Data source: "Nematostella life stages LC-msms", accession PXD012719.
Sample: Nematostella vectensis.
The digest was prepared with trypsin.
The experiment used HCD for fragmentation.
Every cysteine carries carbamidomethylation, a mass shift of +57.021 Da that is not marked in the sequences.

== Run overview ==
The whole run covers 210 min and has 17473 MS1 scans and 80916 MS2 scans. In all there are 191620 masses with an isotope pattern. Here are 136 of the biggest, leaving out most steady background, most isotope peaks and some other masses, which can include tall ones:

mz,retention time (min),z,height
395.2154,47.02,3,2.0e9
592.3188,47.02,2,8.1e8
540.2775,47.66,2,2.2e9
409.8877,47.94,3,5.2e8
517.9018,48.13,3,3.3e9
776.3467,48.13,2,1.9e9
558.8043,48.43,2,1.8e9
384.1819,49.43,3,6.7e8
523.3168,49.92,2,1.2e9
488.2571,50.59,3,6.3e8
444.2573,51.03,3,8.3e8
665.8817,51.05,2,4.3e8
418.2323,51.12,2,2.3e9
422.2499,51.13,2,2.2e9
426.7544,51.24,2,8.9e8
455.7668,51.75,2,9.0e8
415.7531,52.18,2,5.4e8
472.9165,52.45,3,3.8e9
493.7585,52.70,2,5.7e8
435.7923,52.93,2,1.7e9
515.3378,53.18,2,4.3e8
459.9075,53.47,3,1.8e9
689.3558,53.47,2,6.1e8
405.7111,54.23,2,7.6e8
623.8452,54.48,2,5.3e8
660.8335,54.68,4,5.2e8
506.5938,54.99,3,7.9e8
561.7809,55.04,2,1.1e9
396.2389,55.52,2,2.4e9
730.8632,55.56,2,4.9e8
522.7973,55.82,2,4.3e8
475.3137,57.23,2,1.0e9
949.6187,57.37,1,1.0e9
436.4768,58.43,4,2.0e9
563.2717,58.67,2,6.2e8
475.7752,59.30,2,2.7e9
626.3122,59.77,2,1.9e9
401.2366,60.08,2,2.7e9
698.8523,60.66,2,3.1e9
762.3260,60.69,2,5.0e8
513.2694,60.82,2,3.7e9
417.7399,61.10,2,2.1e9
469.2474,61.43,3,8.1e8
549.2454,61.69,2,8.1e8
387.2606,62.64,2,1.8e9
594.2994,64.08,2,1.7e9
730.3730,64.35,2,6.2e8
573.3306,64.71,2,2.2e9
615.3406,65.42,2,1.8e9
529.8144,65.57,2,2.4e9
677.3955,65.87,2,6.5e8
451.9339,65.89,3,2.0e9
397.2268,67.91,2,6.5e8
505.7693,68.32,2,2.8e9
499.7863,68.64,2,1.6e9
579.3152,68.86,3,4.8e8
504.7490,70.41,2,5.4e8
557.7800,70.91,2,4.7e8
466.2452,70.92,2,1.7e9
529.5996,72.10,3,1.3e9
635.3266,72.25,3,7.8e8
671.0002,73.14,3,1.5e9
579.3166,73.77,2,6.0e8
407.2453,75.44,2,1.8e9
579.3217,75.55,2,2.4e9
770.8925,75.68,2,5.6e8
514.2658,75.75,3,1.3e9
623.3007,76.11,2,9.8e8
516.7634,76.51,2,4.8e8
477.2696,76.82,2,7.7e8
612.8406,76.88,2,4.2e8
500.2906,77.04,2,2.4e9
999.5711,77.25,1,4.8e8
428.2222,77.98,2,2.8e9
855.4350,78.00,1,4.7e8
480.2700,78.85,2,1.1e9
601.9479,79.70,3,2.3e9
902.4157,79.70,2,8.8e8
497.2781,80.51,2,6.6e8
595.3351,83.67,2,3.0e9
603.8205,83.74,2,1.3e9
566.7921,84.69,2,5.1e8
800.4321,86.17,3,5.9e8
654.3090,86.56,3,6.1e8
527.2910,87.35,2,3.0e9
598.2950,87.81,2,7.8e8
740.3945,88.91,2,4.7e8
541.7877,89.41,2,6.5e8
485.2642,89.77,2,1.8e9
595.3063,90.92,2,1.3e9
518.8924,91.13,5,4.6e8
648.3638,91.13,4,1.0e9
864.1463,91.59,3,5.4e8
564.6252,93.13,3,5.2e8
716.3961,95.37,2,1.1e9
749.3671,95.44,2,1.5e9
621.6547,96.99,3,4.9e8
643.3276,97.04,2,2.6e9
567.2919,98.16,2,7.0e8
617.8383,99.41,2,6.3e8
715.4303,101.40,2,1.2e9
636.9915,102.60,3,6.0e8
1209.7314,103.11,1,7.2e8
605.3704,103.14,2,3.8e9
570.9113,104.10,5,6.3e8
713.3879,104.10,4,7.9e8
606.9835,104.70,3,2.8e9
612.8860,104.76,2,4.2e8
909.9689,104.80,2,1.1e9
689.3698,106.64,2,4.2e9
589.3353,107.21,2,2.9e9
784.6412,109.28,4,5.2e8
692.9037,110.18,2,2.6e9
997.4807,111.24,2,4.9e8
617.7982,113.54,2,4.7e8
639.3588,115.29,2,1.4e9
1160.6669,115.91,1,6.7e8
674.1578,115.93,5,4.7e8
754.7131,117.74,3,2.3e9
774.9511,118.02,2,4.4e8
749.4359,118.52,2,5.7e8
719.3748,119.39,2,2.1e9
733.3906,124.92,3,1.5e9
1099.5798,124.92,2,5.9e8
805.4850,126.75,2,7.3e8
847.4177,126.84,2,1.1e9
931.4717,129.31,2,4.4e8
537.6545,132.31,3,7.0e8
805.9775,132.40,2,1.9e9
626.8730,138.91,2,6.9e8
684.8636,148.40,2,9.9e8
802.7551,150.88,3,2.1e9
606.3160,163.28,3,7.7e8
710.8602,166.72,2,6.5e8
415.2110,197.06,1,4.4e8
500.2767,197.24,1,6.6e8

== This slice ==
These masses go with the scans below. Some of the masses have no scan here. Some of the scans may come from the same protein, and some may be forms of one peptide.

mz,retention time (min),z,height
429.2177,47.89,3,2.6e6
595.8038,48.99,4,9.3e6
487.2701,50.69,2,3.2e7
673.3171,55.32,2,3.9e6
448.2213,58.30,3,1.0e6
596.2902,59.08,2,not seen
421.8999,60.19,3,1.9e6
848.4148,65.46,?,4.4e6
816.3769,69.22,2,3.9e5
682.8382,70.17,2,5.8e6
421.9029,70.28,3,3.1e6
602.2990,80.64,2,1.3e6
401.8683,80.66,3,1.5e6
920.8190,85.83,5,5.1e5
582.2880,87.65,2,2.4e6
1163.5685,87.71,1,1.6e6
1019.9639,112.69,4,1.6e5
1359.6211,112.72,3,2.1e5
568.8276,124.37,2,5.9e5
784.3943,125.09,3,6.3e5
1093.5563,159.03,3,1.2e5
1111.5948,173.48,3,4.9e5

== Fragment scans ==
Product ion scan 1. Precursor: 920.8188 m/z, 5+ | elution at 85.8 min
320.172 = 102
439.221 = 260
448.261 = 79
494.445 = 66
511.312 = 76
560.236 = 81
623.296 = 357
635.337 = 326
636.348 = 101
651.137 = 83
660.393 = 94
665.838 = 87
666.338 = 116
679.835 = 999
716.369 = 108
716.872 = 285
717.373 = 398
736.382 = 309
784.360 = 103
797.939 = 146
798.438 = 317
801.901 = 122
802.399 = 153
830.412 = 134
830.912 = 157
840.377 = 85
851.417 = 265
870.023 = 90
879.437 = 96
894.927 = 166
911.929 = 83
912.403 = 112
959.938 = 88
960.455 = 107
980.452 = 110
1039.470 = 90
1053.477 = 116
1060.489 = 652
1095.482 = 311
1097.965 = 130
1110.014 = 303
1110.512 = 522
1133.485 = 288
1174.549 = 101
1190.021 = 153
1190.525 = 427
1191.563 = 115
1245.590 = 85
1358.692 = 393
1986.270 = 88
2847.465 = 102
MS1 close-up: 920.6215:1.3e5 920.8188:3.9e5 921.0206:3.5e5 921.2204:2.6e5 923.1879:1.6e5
Leading candidate: YRKPGEQEGEALPFGEESDVLATRDPDQEEEDEDTPVYEK selected as M+3
Estimated confidence: high, 90%
Source protein: DNA replication licensing factor MCM3 (NEMVEDRAFT_v1g215383, A7SPE9)
Matched peaks:
320.172	b2
439.221	y3
448.261	b3
560.236	int. PFGEE
623.296	b11++
635.337	y5
679.835	b12++
736.382	y6
801.901	b14++
802.399	b14++ M+1
830.412	b15++
830.912	b15++ M+1
851.417	y7
894.927	b16++
980.452	y8
1060.489	b19++
1095.482	y9
1097.965	y18++
1110.014	b20++
1110.512	b20++ M+1
1133.485	y19++
1174.549	b10
1190.021	y20++
1190.525	y20++ M+1
1245.590	b11
1358.692	b12

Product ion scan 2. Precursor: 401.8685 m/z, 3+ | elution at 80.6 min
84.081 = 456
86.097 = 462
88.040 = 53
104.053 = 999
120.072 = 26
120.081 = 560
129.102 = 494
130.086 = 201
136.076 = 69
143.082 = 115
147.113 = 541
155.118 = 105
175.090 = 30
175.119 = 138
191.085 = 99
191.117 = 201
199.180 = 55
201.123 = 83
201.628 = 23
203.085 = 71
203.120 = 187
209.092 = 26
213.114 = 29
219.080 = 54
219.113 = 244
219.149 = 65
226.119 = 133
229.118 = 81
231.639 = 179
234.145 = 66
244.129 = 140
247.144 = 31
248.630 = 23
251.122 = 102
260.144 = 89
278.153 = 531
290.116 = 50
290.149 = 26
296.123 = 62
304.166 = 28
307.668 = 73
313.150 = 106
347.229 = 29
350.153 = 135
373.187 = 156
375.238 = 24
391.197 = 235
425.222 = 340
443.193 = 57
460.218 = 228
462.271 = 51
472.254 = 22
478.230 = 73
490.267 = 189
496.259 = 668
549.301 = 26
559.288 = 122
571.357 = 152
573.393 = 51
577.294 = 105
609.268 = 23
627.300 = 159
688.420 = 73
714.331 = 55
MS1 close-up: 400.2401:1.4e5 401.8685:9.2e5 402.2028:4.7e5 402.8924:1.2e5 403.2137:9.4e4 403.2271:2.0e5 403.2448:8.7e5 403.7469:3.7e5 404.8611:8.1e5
Leading candidate: DKFVSMAFMK
Estimated confidence: very high, 99%
Source protein: DNA replication licensing factor MCM3 (NEMVEDRAFT_v1g215383, A7SPE9)
Matched peaks:
84.081	immonium K-NH3
88.040	a1
104.053	immonium M
120.081	immonium F
129.102	y1-H2O
130.086	y1-NH3
147.113	y1
175.090	int. MA-CO
191.085	int. SM-CO
191.117	int. AF-CO
203.085	int. MA
213.114	y3++
219.080	int. SM
219.113	int. AF
219.149	int. FV-CO
226.119	b2-H2O
244.129	b2
247.144	int. FV
248.630	y4++
260.144	y2-H2O
278.153	y2
290.116	int. SMA
350.153	int. MAF
373.187	b3-H2O
375.238	int. KFV
391.197	b3
425.222	y3
462.271	a4
472.254	b4-H2O
490.267	b4
496.259	y4
549.301	a5
559.288	b5-H2O
577.294	b5
627.300	y5
714.331	y6

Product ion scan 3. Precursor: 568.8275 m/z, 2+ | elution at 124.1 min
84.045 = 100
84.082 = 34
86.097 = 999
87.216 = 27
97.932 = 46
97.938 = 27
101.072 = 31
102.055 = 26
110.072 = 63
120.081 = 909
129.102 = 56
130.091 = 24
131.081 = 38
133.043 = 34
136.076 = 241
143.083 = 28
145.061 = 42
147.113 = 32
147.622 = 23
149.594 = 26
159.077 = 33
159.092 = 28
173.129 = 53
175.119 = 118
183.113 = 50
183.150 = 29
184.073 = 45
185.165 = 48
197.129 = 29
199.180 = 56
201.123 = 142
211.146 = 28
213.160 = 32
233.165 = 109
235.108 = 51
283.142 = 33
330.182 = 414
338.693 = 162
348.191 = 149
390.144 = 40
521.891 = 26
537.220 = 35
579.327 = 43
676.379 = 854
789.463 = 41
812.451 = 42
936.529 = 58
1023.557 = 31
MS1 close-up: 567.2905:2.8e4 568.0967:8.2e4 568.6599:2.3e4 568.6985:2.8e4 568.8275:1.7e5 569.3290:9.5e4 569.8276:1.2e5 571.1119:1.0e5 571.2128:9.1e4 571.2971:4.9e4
Leading candidate: LSFLPFSLGR
Estimated confidence: very high, 99%
Source protein: Steroid 21-hydroxylase (NEMVEDRAFT_v1g164939, A7S0I4)
Matched peaks:
86.097	immonium L/I
120.081	immonium F
173.129	a2
175.119	y1
183.113	b2-H2O
183.150	int. LP-CO
201.123	b2
211.146	int. LP
235.108	int. SF
330.182	b3-H2O
338.693	y6++
348.191	b3
579.327	y5
676.379	y6
789.463	y7
936.529	y8
1023.557	y9

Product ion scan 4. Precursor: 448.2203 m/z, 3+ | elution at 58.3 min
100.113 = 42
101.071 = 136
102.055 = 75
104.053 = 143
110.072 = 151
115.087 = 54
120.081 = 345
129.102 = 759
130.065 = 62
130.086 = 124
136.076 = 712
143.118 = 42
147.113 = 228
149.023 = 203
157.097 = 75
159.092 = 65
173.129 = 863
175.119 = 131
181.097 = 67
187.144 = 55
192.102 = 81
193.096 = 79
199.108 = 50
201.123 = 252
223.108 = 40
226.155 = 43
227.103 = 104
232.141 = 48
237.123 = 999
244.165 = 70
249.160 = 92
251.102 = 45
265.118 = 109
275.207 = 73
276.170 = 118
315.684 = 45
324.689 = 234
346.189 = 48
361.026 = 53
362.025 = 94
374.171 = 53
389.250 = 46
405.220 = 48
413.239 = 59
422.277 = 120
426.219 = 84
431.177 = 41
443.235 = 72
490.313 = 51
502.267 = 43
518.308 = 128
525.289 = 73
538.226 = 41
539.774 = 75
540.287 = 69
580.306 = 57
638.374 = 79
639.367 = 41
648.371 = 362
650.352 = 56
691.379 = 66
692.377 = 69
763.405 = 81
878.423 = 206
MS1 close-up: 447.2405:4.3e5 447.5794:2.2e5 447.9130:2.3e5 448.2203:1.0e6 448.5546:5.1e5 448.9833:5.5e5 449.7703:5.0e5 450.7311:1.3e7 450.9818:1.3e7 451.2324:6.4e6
Leading candidate: TYSLDDPEFKK
Estimated confidence: very high, 99%
Source protein: Steroid 21-hydroxylase (NEMVEDRAFT_v1g164939, A7S0I4)
Matched peaks:
102.055	immonium E
120.081	immonium F
129.102	y1-H2O
130.086	y1-NH3
136.076	immonium Y
147.113	y1
173.129	int. SL-CO
199.108	int. PE-CO
201.123	int. SL
223.108	int. YS-CO
227.103	int. PE
237.123	a2
251.102	int. YS
265.118	b2
275.207	y2
276.170	int. FK
315.684	y5-H2O++
324.689	y5++
374.171	int. PEF
422.277	y3
431.177	int. SLDD
502.267	int. PEFK
539.774	y9++
648.371	y5
763.405	y6
878.423	y7

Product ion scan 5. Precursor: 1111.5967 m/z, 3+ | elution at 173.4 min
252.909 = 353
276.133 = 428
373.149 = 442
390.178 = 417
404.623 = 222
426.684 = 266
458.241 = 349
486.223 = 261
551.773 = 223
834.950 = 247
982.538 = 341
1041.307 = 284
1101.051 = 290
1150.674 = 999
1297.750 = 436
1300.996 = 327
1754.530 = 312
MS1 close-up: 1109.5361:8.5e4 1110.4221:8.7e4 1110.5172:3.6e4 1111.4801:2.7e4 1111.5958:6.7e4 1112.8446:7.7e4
Leading candidate: QFNIYSAEVPVATCILNIFPWLIHFPLK selected as M+2
Estimated confidence: low, 55%
Source protein: Steroid 21-hydroxylase (NEMVEDRAFT_v1g164939, A7S0I4), if the peptide is right
Matched peaks:
276.133	b2
373.149	b3-NH3
390.178	b3
1150.674	y9
1297.750	y10

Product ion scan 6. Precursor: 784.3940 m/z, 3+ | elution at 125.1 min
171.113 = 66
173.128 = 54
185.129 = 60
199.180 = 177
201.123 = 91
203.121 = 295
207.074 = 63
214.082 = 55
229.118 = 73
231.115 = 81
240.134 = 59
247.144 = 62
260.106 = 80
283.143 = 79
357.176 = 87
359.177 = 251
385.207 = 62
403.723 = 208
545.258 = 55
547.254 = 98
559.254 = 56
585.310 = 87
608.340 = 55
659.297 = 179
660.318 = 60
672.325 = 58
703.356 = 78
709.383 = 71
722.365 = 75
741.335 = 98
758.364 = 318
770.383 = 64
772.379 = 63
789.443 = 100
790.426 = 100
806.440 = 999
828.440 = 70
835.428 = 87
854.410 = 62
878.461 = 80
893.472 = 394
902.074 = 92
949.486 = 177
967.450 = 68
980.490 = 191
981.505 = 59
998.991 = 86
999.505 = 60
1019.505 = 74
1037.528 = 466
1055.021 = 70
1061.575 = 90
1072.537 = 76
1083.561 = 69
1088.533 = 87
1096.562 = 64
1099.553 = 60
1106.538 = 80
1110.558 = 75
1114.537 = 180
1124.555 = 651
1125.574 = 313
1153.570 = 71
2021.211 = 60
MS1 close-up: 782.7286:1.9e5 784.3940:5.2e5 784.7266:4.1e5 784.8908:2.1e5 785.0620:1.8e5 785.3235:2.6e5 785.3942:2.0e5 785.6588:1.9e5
Leading candidate: VMQWNVLADGLSGSSPTSNFIK
Estimated confidence: very high, 99%
Source protein: Nocturnin (NEMVEDRAFT_v1g246401, A7SNM0)
Matched peaks:
171.113	int. GL
173.128	int. LS-CO
185.129	int. LA
201.123	int. LS
203.121	a2
231.115	b2
260.106	int. MQ
357.176	int. LADG
359.177	b3
403.723	y7++
545.258	b4
547.254	int. PTSNF
608.340	y5
659.297	b5
709.383	y6
741.335	b6-NH3
758.364	b6
806.440	y7
854.410	b7-NH3
893.472	y8
980.490	y9
1019.505	y10-H2O
1037.528	y10
1106.538	y11-H2O
1114.537	b10
1124.555	y11

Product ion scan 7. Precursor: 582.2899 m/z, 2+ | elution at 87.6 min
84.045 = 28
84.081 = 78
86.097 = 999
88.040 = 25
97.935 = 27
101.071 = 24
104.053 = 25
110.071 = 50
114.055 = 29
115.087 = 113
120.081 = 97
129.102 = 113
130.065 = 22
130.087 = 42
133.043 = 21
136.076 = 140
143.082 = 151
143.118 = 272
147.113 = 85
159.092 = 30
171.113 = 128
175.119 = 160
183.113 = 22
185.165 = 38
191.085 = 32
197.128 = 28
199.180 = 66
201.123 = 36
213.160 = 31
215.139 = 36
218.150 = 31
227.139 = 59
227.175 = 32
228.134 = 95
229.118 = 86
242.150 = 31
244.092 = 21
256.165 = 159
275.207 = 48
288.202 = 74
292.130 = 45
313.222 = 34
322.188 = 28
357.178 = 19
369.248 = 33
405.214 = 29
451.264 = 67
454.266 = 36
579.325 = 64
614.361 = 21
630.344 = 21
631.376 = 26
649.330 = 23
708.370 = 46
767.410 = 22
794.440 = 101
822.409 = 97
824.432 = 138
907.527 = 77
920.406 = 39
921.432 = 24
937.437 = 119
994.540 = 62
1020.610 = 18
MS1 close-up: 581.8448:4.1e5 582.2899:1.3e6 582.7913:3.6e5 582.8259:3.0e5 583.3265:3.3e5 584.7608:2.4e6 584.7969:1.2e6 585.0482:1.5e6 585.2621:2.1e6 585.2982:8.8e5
Leading candidate: (+42.01)-ALDNEQYLR
Estimated confidence: very high, 99%
Source protein: DNA replication licensing factor MCM3 (NEMVEDRAFT_v1g215383, A7SPE9)
Matched peaks:
84.045	immonium E-H2O
86.097	immonium L/I
88.040	immonium D
101.071	immonium Q
114.055	b1
136.076	immonium Y
175.119	y1
227.139	b2
288.202	y2
405.214	int. QYL
451.264	y3
579.325	y4
708.370	y5
822.409	y6
920.406	y7-NH3
937.437	y7

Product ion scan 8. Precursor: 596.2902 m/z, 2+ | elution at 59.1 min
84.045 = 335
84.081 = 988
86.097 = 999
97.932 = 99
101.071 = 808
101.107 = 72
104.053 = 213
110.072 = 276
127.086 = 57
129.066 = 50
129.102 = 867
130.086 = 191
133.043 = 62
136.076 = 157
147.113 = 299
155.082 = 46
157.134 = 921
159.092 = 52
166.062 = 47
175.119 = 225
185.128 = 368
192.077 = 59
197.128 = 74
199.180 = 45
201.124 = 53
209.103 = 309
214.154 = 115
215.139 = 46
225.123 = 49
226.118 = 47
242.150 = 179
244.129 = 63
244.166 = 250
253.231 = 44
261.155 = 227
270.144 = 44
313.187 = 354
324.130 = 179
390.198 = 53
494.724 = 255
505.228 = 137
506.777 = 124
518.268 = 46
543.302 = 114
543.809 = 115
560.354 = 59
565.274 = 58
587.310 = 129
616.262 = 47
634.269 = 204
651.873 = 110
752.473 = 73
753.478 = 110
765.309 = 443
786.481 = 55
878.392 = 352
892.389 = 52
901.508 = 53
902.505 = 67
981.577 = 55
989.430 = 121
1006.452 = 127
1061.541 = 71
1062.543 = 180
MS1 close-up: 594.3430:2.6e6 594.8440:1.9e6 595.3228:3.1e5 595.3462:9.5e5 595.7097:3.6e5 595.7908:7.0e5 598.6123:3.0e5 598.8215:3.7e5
Leading candidate: ALQIMEDENK selected as M+1
Estimated confidence: very high, 99%
Source protein: DNA replication licensing factor MCM3 (NEMVEDRAFT_v1g215383, A7SPE9)
Matched peaks:
84.045	immonium E-H2O
84.081	immonium K-NH3
86.097	immonium L/I
101.071	immonium Q
101.107	immonium K
104.053	immonium M
129.102	y1-H2O
130.086	y1-NH3
147.113	y1
157.134	a2
185.128	b2
214.154	int. LQ-CO
242.150	int. LQ
244.129	y2-NH3
261.155	y2
313.187	b3
390.198	y3
494.724	y8-H2O++
505.228	y4
616.262	y5-H2O
634.269	y5
765.309	y6
878.392	y7
989.430	y8-NH3
1006.452	y8

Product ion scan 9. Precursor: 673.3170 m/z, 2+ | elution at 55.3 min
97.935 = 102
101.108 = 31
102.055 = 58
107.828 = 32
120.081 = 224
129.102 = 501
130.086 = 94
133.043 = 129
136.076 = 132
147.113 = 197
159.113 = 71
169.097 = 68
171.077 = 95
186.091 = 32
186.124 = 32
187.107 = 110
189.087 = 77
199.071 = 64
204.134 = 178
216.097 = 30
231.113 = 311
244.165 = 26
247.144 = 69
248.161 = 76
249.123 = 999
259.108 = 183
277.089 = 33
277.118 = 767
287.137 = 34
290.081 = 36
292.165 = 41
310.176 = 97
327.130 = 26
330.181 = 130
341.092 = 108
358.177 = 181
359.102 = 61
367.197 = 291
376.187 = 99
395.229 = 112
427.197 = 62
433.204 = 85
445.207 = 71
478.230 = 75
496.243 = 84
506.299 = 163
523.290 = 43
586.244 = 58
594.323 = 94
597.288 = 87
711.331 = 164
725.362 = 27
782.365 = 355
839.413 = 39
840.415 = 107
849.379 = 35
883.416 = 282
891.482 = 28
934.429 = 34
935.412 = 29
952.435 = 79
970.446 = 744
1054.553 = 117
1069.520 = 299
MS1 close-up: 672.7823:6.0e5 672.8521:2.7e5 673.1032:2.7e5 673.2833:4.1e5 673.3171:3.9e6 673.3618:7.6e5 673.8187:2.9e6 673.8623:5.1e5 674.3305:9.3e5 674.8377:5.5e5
Leading candidate: EFVSTANTEYGK
Estimated confidence: very high, 99%
Source protein: DNA replication licensing factor MCM3 (NEMVEDRAFT_v1g215383, A7SPE9)
Matched peaks:
101.108	immonium K
102.055	a1
120.081	immonium F
129.102	y1-H2O
130.086	y1-NH3
136.076	immonium Y
147.113	y1
171.077	int. ST-H2O
186.124	y2-H2O
187.107	y2-NH3
189.087	int. ST
204.134	y2
216.097	int. NT
247.144	int. FV
249.123	a2
259.108	b2-H2O
277.118	b2
287.137	int. TAN
358.177	b3-H2O
367.197	y3
376.187	b3
433.204	y8-H2O++
445.207	b4-H2O
478.230	y4-H2O
496.243	y4
597.288	y5
711.331	y6
782.365	y7
883.416	y8
952.435	y9-H2O
970.446	y9
1069.520	y10

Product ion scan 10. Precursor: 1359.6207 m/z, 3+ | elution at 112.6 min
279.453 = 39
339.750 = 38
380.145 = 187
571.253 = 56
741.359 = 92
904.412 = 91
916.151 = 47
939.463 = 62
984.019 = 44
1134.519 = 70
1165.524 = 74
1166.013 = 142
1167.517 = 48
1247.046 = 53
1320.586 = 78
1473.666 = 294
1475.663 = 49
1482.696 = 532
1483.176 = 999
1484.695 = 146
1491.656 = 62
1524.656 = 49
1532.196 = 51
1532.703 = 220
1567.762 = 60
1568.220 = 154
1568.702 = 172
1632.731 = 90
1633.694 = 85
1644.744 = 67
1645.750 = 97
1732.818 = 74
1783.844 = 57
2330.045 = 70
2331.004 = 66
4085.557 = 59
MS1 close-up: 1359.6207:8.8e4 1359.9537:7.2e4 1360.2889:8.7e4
Leading candidate: YTDMTSLEAVPTSSVYPTKDEDGN(+0.98)PLETEYGLCTYK selected as M+1
Estimated confidence: moderate, 80%
Alternative assignments: YTDMTSLEAVPTSSVYPTKDEDGNPLETEYGLCTYK selected as M+2 [very low, 10%]
Deamidation and a 13C precursor both add about 1 Da.
Source protein: DNA replication licensing factor MCM3 (NEMVEDRAFT_v1g215383, A7SPE9)
Matched peaks (best match):
380.145	b3
571.253	y4
741.359	y6
904.412	y7
1134.519	y9
1166.013	y20++
1473.666	y12
1483.176	y26++
1532.703	y27++
1568.220	y28++
1632.731	y29++
1645.750	y14
1732.818	y31++
2331.004	y20

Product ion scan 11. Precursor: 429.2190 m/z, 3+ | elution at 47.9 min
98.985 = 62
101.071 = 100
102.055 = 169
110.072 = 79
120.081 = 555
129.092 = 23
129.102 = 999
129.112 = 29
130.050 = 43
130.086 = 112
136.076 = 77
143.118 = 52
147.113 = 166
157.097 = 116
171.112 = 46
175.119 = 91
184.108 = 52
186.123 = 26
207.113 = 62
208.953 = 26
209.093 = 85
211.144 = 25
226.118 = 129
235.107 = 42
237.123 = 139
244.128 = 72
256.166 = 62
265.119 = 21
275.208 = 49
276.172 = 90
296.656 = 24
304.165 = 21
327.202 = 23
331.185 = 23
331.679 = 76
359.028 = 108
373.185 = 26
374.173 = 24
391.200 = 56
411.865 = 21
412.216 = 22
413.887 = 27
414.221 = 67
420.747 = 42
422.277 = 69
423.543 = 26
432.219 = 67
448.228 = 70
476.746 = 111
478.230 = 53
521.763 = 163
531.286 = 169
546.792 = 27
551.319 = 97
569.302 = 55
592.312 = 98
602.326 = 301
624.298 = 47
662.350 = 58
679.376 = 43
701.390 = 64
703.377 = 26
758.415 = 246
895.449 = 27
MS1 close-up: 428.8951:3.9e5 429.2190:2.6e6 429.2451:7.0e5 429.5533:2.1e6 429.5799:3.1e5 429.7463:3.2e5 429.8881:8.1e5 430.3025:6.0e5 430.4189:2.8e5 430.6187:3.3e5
Leading candidate: DKFSEQEFKK
Estimated confidence: very high, 99%
Source protein: DNA replication licensing factor MCM3 (NEMVEDRAFT_v1g215383, A7SPE9)
Matched peaks:
101.071	immonium Q
102.055	immonium E
120.081	immonium F
129.102	y1-H2O
130.086	y1-NH3
147.113	y1
226.118	b2-H2O
244.128	b2
275.208	y2
331.185	y5-H2O++
331.679	y5-NH3++
373.185	b3-H2O
374.173	b3-NH3
391.200	b3
422.277	y3
423.543	prec-NH3+++
448.228	y7++
478.230	b4
521.763	y8++
551.319	y4
662.350	y5-NH3
679.376	y5
895.449	y7
Another precursor seems to contribute: VGVAVQER, charge 2, m/z 429.24; its peaks: b2 157.097, y1 175.119, b3 256.166, b4 327.202, y3 432.219, y4 531.286, y5 602.326, y6 701.390, y7 758.415

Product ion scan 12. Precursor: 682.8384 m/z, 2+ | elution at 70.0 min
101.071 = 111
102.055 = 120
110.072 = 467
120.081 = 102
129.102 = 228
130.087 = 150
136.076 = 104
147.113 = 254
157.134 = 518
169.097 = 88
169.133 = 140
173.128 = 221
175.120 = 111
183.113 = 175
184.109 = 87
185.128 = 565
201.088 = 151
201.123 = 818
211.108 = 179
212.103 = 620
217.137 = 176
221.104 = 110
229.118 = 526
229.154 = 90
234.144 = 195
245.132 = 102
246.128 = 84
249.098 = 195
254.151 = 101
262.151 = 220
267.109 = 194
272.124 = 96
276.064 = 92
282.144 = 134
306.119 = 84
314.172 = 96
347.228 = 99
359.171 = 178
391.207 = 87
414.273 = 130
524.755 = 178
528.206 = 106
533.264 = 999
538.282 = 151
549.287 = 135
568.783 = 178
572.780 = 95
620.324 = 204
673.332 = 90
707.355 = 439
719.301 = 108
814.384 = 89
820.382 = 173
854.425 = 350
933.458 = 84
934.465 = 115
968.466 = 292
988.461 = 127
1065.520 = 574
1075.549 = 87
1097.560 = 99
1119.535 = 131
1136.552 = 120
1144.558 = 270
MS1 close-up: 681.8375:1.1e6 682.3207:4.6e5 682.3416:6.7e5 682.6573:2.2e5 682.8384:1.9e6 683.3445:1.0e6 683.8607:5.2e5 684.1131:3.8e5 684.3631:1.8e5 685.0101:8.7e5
Leading candidate: EVAPNFSASDISK
Estimated confidence: very high, 99%
Source protein: DNA replication licensing factor MCM3 (NEMVEDRAFT_v1g215383, A7SPE9)
Matched peaks:
102.055	a1
120.081	immonium F
129.102	y1-H2O
130.087	y1-NH3
147.113	y1
169.097	int. AP
184.109	int. PN-CO
201.123	a2
211.108	b2-H2O
212.103	int. PN
229.118	b2
234.144	y2
282.144	b3-H2O
347.228	y3
359.171	int. PNF
524.755	y10-NH3++
533.264	y10++
549.287	y5
568.783	y11++
620.324	y6
707.355	y7
854.425	y8
968.466	y9
1065.520	y10
1119.535	y11-NH3
1136.552	y11

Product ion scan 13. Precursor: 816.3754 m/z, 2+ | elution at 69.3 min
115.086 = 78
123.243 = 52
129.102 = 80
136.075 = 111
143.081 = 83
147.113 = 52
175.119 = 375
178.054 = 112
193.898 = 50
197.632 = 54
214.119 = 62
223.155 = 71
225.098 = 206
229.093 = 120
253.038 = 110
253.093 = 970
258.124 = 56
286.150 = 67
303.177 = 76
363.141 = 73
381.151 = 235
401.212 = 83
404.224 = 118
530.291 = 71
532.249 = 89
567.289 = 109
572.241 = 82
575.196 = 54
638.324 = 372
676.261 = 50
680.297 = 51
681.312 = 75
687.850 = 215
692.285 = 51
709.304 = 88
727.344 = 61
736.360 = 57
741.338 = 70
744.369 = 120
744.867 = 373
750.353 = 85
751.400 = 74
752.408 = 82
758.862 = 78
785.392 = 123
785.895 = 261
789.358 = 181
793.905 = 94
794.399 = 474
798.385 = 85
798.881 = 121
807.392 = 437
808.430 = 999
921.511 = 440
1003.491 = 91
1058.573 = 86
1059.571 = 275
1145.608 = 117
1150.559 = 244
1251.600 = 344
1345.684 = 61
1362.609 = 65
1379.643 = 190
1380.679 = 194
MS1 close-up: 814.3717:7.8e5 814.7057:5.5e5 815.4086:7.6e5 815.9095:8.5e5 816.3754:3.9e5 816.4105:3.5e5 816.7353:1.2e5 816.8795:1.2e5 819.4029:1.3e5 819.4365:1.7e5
Leading candidate: DHQTFTIQEMPER
Estimated confidence: very high, 99%
Source protein: DNA replication licensing factor MCM3 (NEMVEDRAFT_v1g215383, A7SPE9)
Matched peaks:
175.119	y1
225.098	a2
253.093	b2
286.150	y2-H2O
363.141	b3-H2O
381.151	b3
401.212	y3
532.249	y4
750.353	y12-NH3++
758.862	y12++
789.358	y6
1003.491	y8
1150.559	y9
1251.600	y10
1362.609	y11-NH3
1379.643	y11

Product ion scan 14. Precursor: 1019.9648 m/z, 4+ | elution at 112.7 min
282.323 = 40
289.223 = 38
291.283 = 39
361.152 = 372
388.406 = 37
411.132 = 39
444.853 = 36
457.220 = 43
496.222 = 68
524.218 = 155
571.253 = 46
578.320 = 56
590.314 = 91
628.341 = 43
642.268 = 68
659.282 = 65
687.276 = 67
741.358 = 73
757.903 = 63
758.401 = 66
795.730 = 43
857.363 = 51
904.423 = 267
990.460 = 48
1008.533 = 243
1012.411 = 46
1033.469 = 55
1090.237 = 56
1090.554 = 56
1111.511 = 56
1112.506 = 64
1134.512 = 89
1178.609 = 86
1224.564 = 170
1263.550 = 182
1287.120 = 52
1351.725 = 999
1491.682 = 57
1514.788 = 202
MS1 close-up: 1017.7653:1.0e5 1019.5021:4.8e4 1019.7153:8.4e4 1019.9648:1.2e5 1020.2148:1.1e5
Leading candidate: YTDMTSLEAVPTSSVYPTKDEDGNPLETEYGLCTYK selected as M+2
Estimated confidence: low, 55%
Source protein: DNA replication licensing factor MCM3 (NEMVEDRAFT_v1g215383, A7SPE9), if the peptide is right
Matched peaks:
571.253	y4
741.358	y6
904.423	y7
1033.469	y8
1111.511	b10
1112.506	b10 M+1
1134.512	y9
1263.550	y10

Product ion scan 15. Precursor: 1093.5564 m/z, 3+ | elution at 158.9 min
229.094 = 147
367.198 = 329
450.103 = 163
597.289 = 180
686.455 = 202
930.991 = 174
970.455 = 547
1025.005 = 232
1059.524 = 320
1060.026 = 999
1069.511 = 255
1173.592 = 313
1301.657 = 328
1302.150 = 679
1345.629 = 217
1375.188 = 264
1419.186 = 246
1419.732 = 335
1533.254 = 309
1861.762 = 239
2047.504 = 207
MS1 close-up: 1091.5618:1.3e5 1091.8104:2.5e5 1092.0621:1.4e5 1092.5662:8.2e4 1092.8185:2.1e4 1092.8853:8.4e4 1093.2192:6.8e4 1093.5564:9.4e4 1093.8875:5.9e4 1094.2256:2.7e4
Leading candidate: LVNNSFEELIAFQNALKEFVSTANTEYGK selected as M+2
Estimated confidence: moderate, 80%
Source protein: DNA replication licensing factor MCM3 (NEMVEDRAFT_v1g215383, A7SPE9), if the peptide is right
Matched peaks:
367.198	y3
597.289	y5
970.455	y9
1059.524	y19++
1060.026	y19++ M+1
1069.511	y10
1301.657	y23++
1302.150	y23++ M+1
1345.629	y12
1375.188	y24++

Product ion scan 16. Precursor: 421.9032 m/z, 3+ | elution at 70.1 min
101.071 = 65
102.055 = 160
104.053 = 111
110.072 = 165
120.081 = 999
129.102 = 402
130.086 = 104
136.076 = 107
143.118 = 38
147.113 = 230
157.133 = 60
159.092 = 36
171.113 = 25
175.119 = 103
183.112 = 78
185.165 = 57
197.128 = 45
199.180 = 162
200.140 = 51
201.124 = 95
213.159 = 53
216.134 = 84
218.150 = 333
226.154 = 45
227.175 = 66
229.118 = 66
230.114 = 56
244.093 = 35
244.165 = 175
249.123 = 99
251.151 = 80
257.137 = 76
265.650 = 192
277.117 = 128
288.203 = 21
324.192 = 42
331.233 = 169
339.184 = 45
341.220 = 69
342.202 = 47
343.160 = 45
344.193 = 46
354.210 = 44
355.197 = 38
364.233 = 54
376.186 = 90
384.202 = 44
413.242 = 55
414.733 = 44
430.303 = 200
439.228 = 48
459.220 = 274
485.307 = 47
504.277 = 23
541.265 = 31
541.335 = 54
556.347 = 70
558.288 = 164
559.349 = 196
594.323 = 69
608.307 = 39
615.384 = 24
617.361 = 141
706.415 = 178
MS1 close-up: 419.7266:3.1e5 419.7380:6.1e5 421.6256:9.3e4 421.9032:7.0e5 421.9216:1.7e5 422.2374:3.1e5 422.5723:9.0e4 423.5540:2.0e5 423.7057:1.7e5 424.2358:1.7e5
Leading candidate: SKQDVFEVLAK
Estimated confidence: very high, 99%
Source protein: DNA replication licensing factor MCM3 (NEMVEDRAFT_v1g215383, A7SPE9)
Matched peaks:
101.071	immonium Q
102.055	immonium E
120.081	immonium F
129.102	y1-H2O
130.086	y1-NH3
147.113	y1
185.165	int. VL-CO
200.140	y2-H2O
201.124	y2-NH3
213.159	int. VL
216.134	b2
218.150	y2
229.118	int. EV
230.114	b4++
244.093	int. QD
249.123	int. FE-CO
277.117	int. FE
324.192	int. EVL-H2O
331.233	y3
342.202	int. EVL
343.160	int. QDV
344.193	b3
376.186	int. VFE
413.242	int. EVLA
430.303	y4
459.220	b4
541.265	b5-NH3
541.335	y5-H2O
558.288	b5
559.349	y5
706.415	y6

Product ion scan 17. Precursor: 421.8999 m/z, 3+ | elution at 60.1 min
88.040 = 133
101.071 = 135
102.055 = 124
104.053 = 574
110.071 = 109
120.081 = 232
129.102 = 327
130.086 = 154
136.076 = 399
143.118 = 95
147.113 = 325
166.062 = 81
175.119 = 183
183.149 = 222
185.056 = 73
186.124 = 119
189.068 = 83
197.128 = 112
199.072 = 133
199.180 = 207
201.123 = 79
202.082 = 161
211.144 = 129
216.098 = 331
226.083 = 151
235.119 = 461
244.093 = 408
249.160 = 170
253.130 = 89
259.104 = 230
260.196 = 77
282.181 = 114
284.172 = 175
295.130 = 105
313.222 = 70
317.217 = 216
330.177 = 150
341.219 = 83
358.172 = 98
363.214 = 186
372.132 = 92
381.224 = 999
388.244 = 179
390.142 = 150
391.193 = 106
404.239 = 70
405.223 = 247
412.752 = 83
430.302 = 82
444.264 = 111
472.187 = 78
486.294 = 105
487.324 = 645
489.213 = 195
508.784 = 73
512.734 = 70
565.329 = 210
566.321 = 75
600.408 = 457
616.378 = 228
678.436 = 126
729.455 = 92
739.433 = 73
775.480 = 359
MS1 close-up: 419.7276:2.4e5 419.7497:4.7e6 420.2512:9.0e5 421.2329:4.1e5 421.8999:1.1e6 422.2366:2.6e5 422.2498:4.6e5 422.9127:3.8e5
Leading candidate: MGSNVPLAIPHK
Estimated confidence: very high, 99%
Source protein: Steroid 21-hydroxylase (NEMVEDRAFT_v1g164939, A7S0I4)
Matched peaks:
104.053	immonium M
110.071	immonium H
129.102	y1-H2O
130.086	y1-NH3
147.113	y1
189.068	b2
259.104	int. GSN
282.181	int. PLA
284.172	y2
358.172	int. GSNV
363.214	y3-H2O
372.132	b4-H2O
381.224	y3
388.244	y7++
390.142	b4
472.187	b5-NH3
489.213	b5
678.436	y6
775.480	y7
Another precursor seems to contribute: NEIGLGIK, charge 2, m/z 422.25; its peaks: b2 244.093, y2 260.196, y3 317.217, y4 430.302, y5 487.324, y6 600.408, y7 729.455

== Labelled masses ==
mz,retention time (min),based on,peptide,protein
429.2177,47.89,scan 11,DKFSEQEFKK,DNA replication licensing factor MCM3 (A7SPE9)
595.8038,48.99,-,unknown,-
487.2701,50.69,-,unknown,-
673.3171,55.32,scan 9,EFVSTANTEYGK,DNA replication licensing factor MCM3 (A7SPE9)
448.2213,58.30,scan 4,TYSLDDPEFKK,Steroid 21-hydroxylase (A7S0I4)
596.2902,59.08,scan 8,ALQIMEDENK selected as M+1,DNA replication licensing factor MCM3 (A7SPE9)
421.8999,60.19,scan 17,MGSNVPLAIPHK,Steroid 21-hydroxylase (A7S0I4)
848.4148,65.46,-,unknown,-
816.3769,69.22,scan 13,DHQTFTIQEMPER,DNA replication licensing factor MCM3 (A7SPE9)
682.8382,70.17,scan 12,EVAPNFSASDISK,DNA replication licensing factor MCM3 (A7SPE9)
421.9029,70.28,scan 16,SKQDVFEVLAK,DNA replication licensing factor MCM3 (A7SPE9)
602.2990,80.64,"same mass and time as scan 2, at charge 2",DKFVSMAFMK,DNA replication licensing factor MCM3 (A7SPE9)
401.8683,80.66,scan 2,DKFVSMAFMK,DNA replication licensing factor MCM3 (A7SPE9)
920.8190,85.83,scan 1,YRKPGEQEGEALPFGEESDVLATRDPDQEEEDEDTPVYEK selected as M+3,DNA replication licensing factor MCM3 (A7SPE9)
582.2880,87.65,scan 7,(+42.01)-ALDNEQYLR,DNA replication licensing factor MCM3 (A7SPE9)
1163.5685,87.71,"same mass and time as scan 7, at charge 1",(+42.01)-ALDNEQYLR,DNA replication licensing factor MCM3 (A7SPE9)
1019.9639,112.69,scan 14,YTDMTSLEAVPTSSVYPTKDEDGNPLETEYGLCTYK selected as M+2 (uncertain),"DNA replication licensing factor MCM3 (A7SPE9), if the peptide is right"
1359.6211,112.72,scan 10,YTDMTSLEAVPTSSVYPTKDEDGN(+0.98)PLETEYGLCTYK selected as M+1 (uncertain),DNA replication licensing factor MCM3 (A7SPE9)
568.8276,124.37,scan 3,LSFLPFSLGR,Steroid 21-hydroxylase (A7S0I4)
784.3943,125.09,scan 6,VMQWNVLADGLSGSSPTSNFIK,Nocturnin (A7SNM0)
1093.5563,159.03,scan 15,LVNNSFEELIAFQNALKEFVSTANTEYGK selected as M+2 (uncertain),"DNA replication licensing factor MCM3 (A7SPE9), if the peptide is right"
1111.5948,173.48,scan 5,QFNIYSAEVPVATCILNIFPWLIHFPLK selected as M+2 (uncertain),"Steroid 21-hydroxylase (A7S0I4), if the peptide is right"

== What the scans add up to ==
- Scans 1, 2, 7, 8, 9, 10, 11, 12, 13 and 16: 10 peptides of DNA replication licensing factor MCM3 (NEMVEDRAFT_v1g215383, A7SPE9). These scans cover residues 2-10, 79-90, 156-204, 268-280, 287-297, 503-542, 556-565 and 755-774 of its 785 residues. Scans 14 and 15 may belong here too.
- Scans 3, 4 and 17: 3 peptides of Steroid 21-hydroxylase (NEMVEDRAFT_v1g164939, A7S0I4). These scans cover residues 164-174, 336-347 and 403-412 of its 472 residues. Scan 5 may belong here too.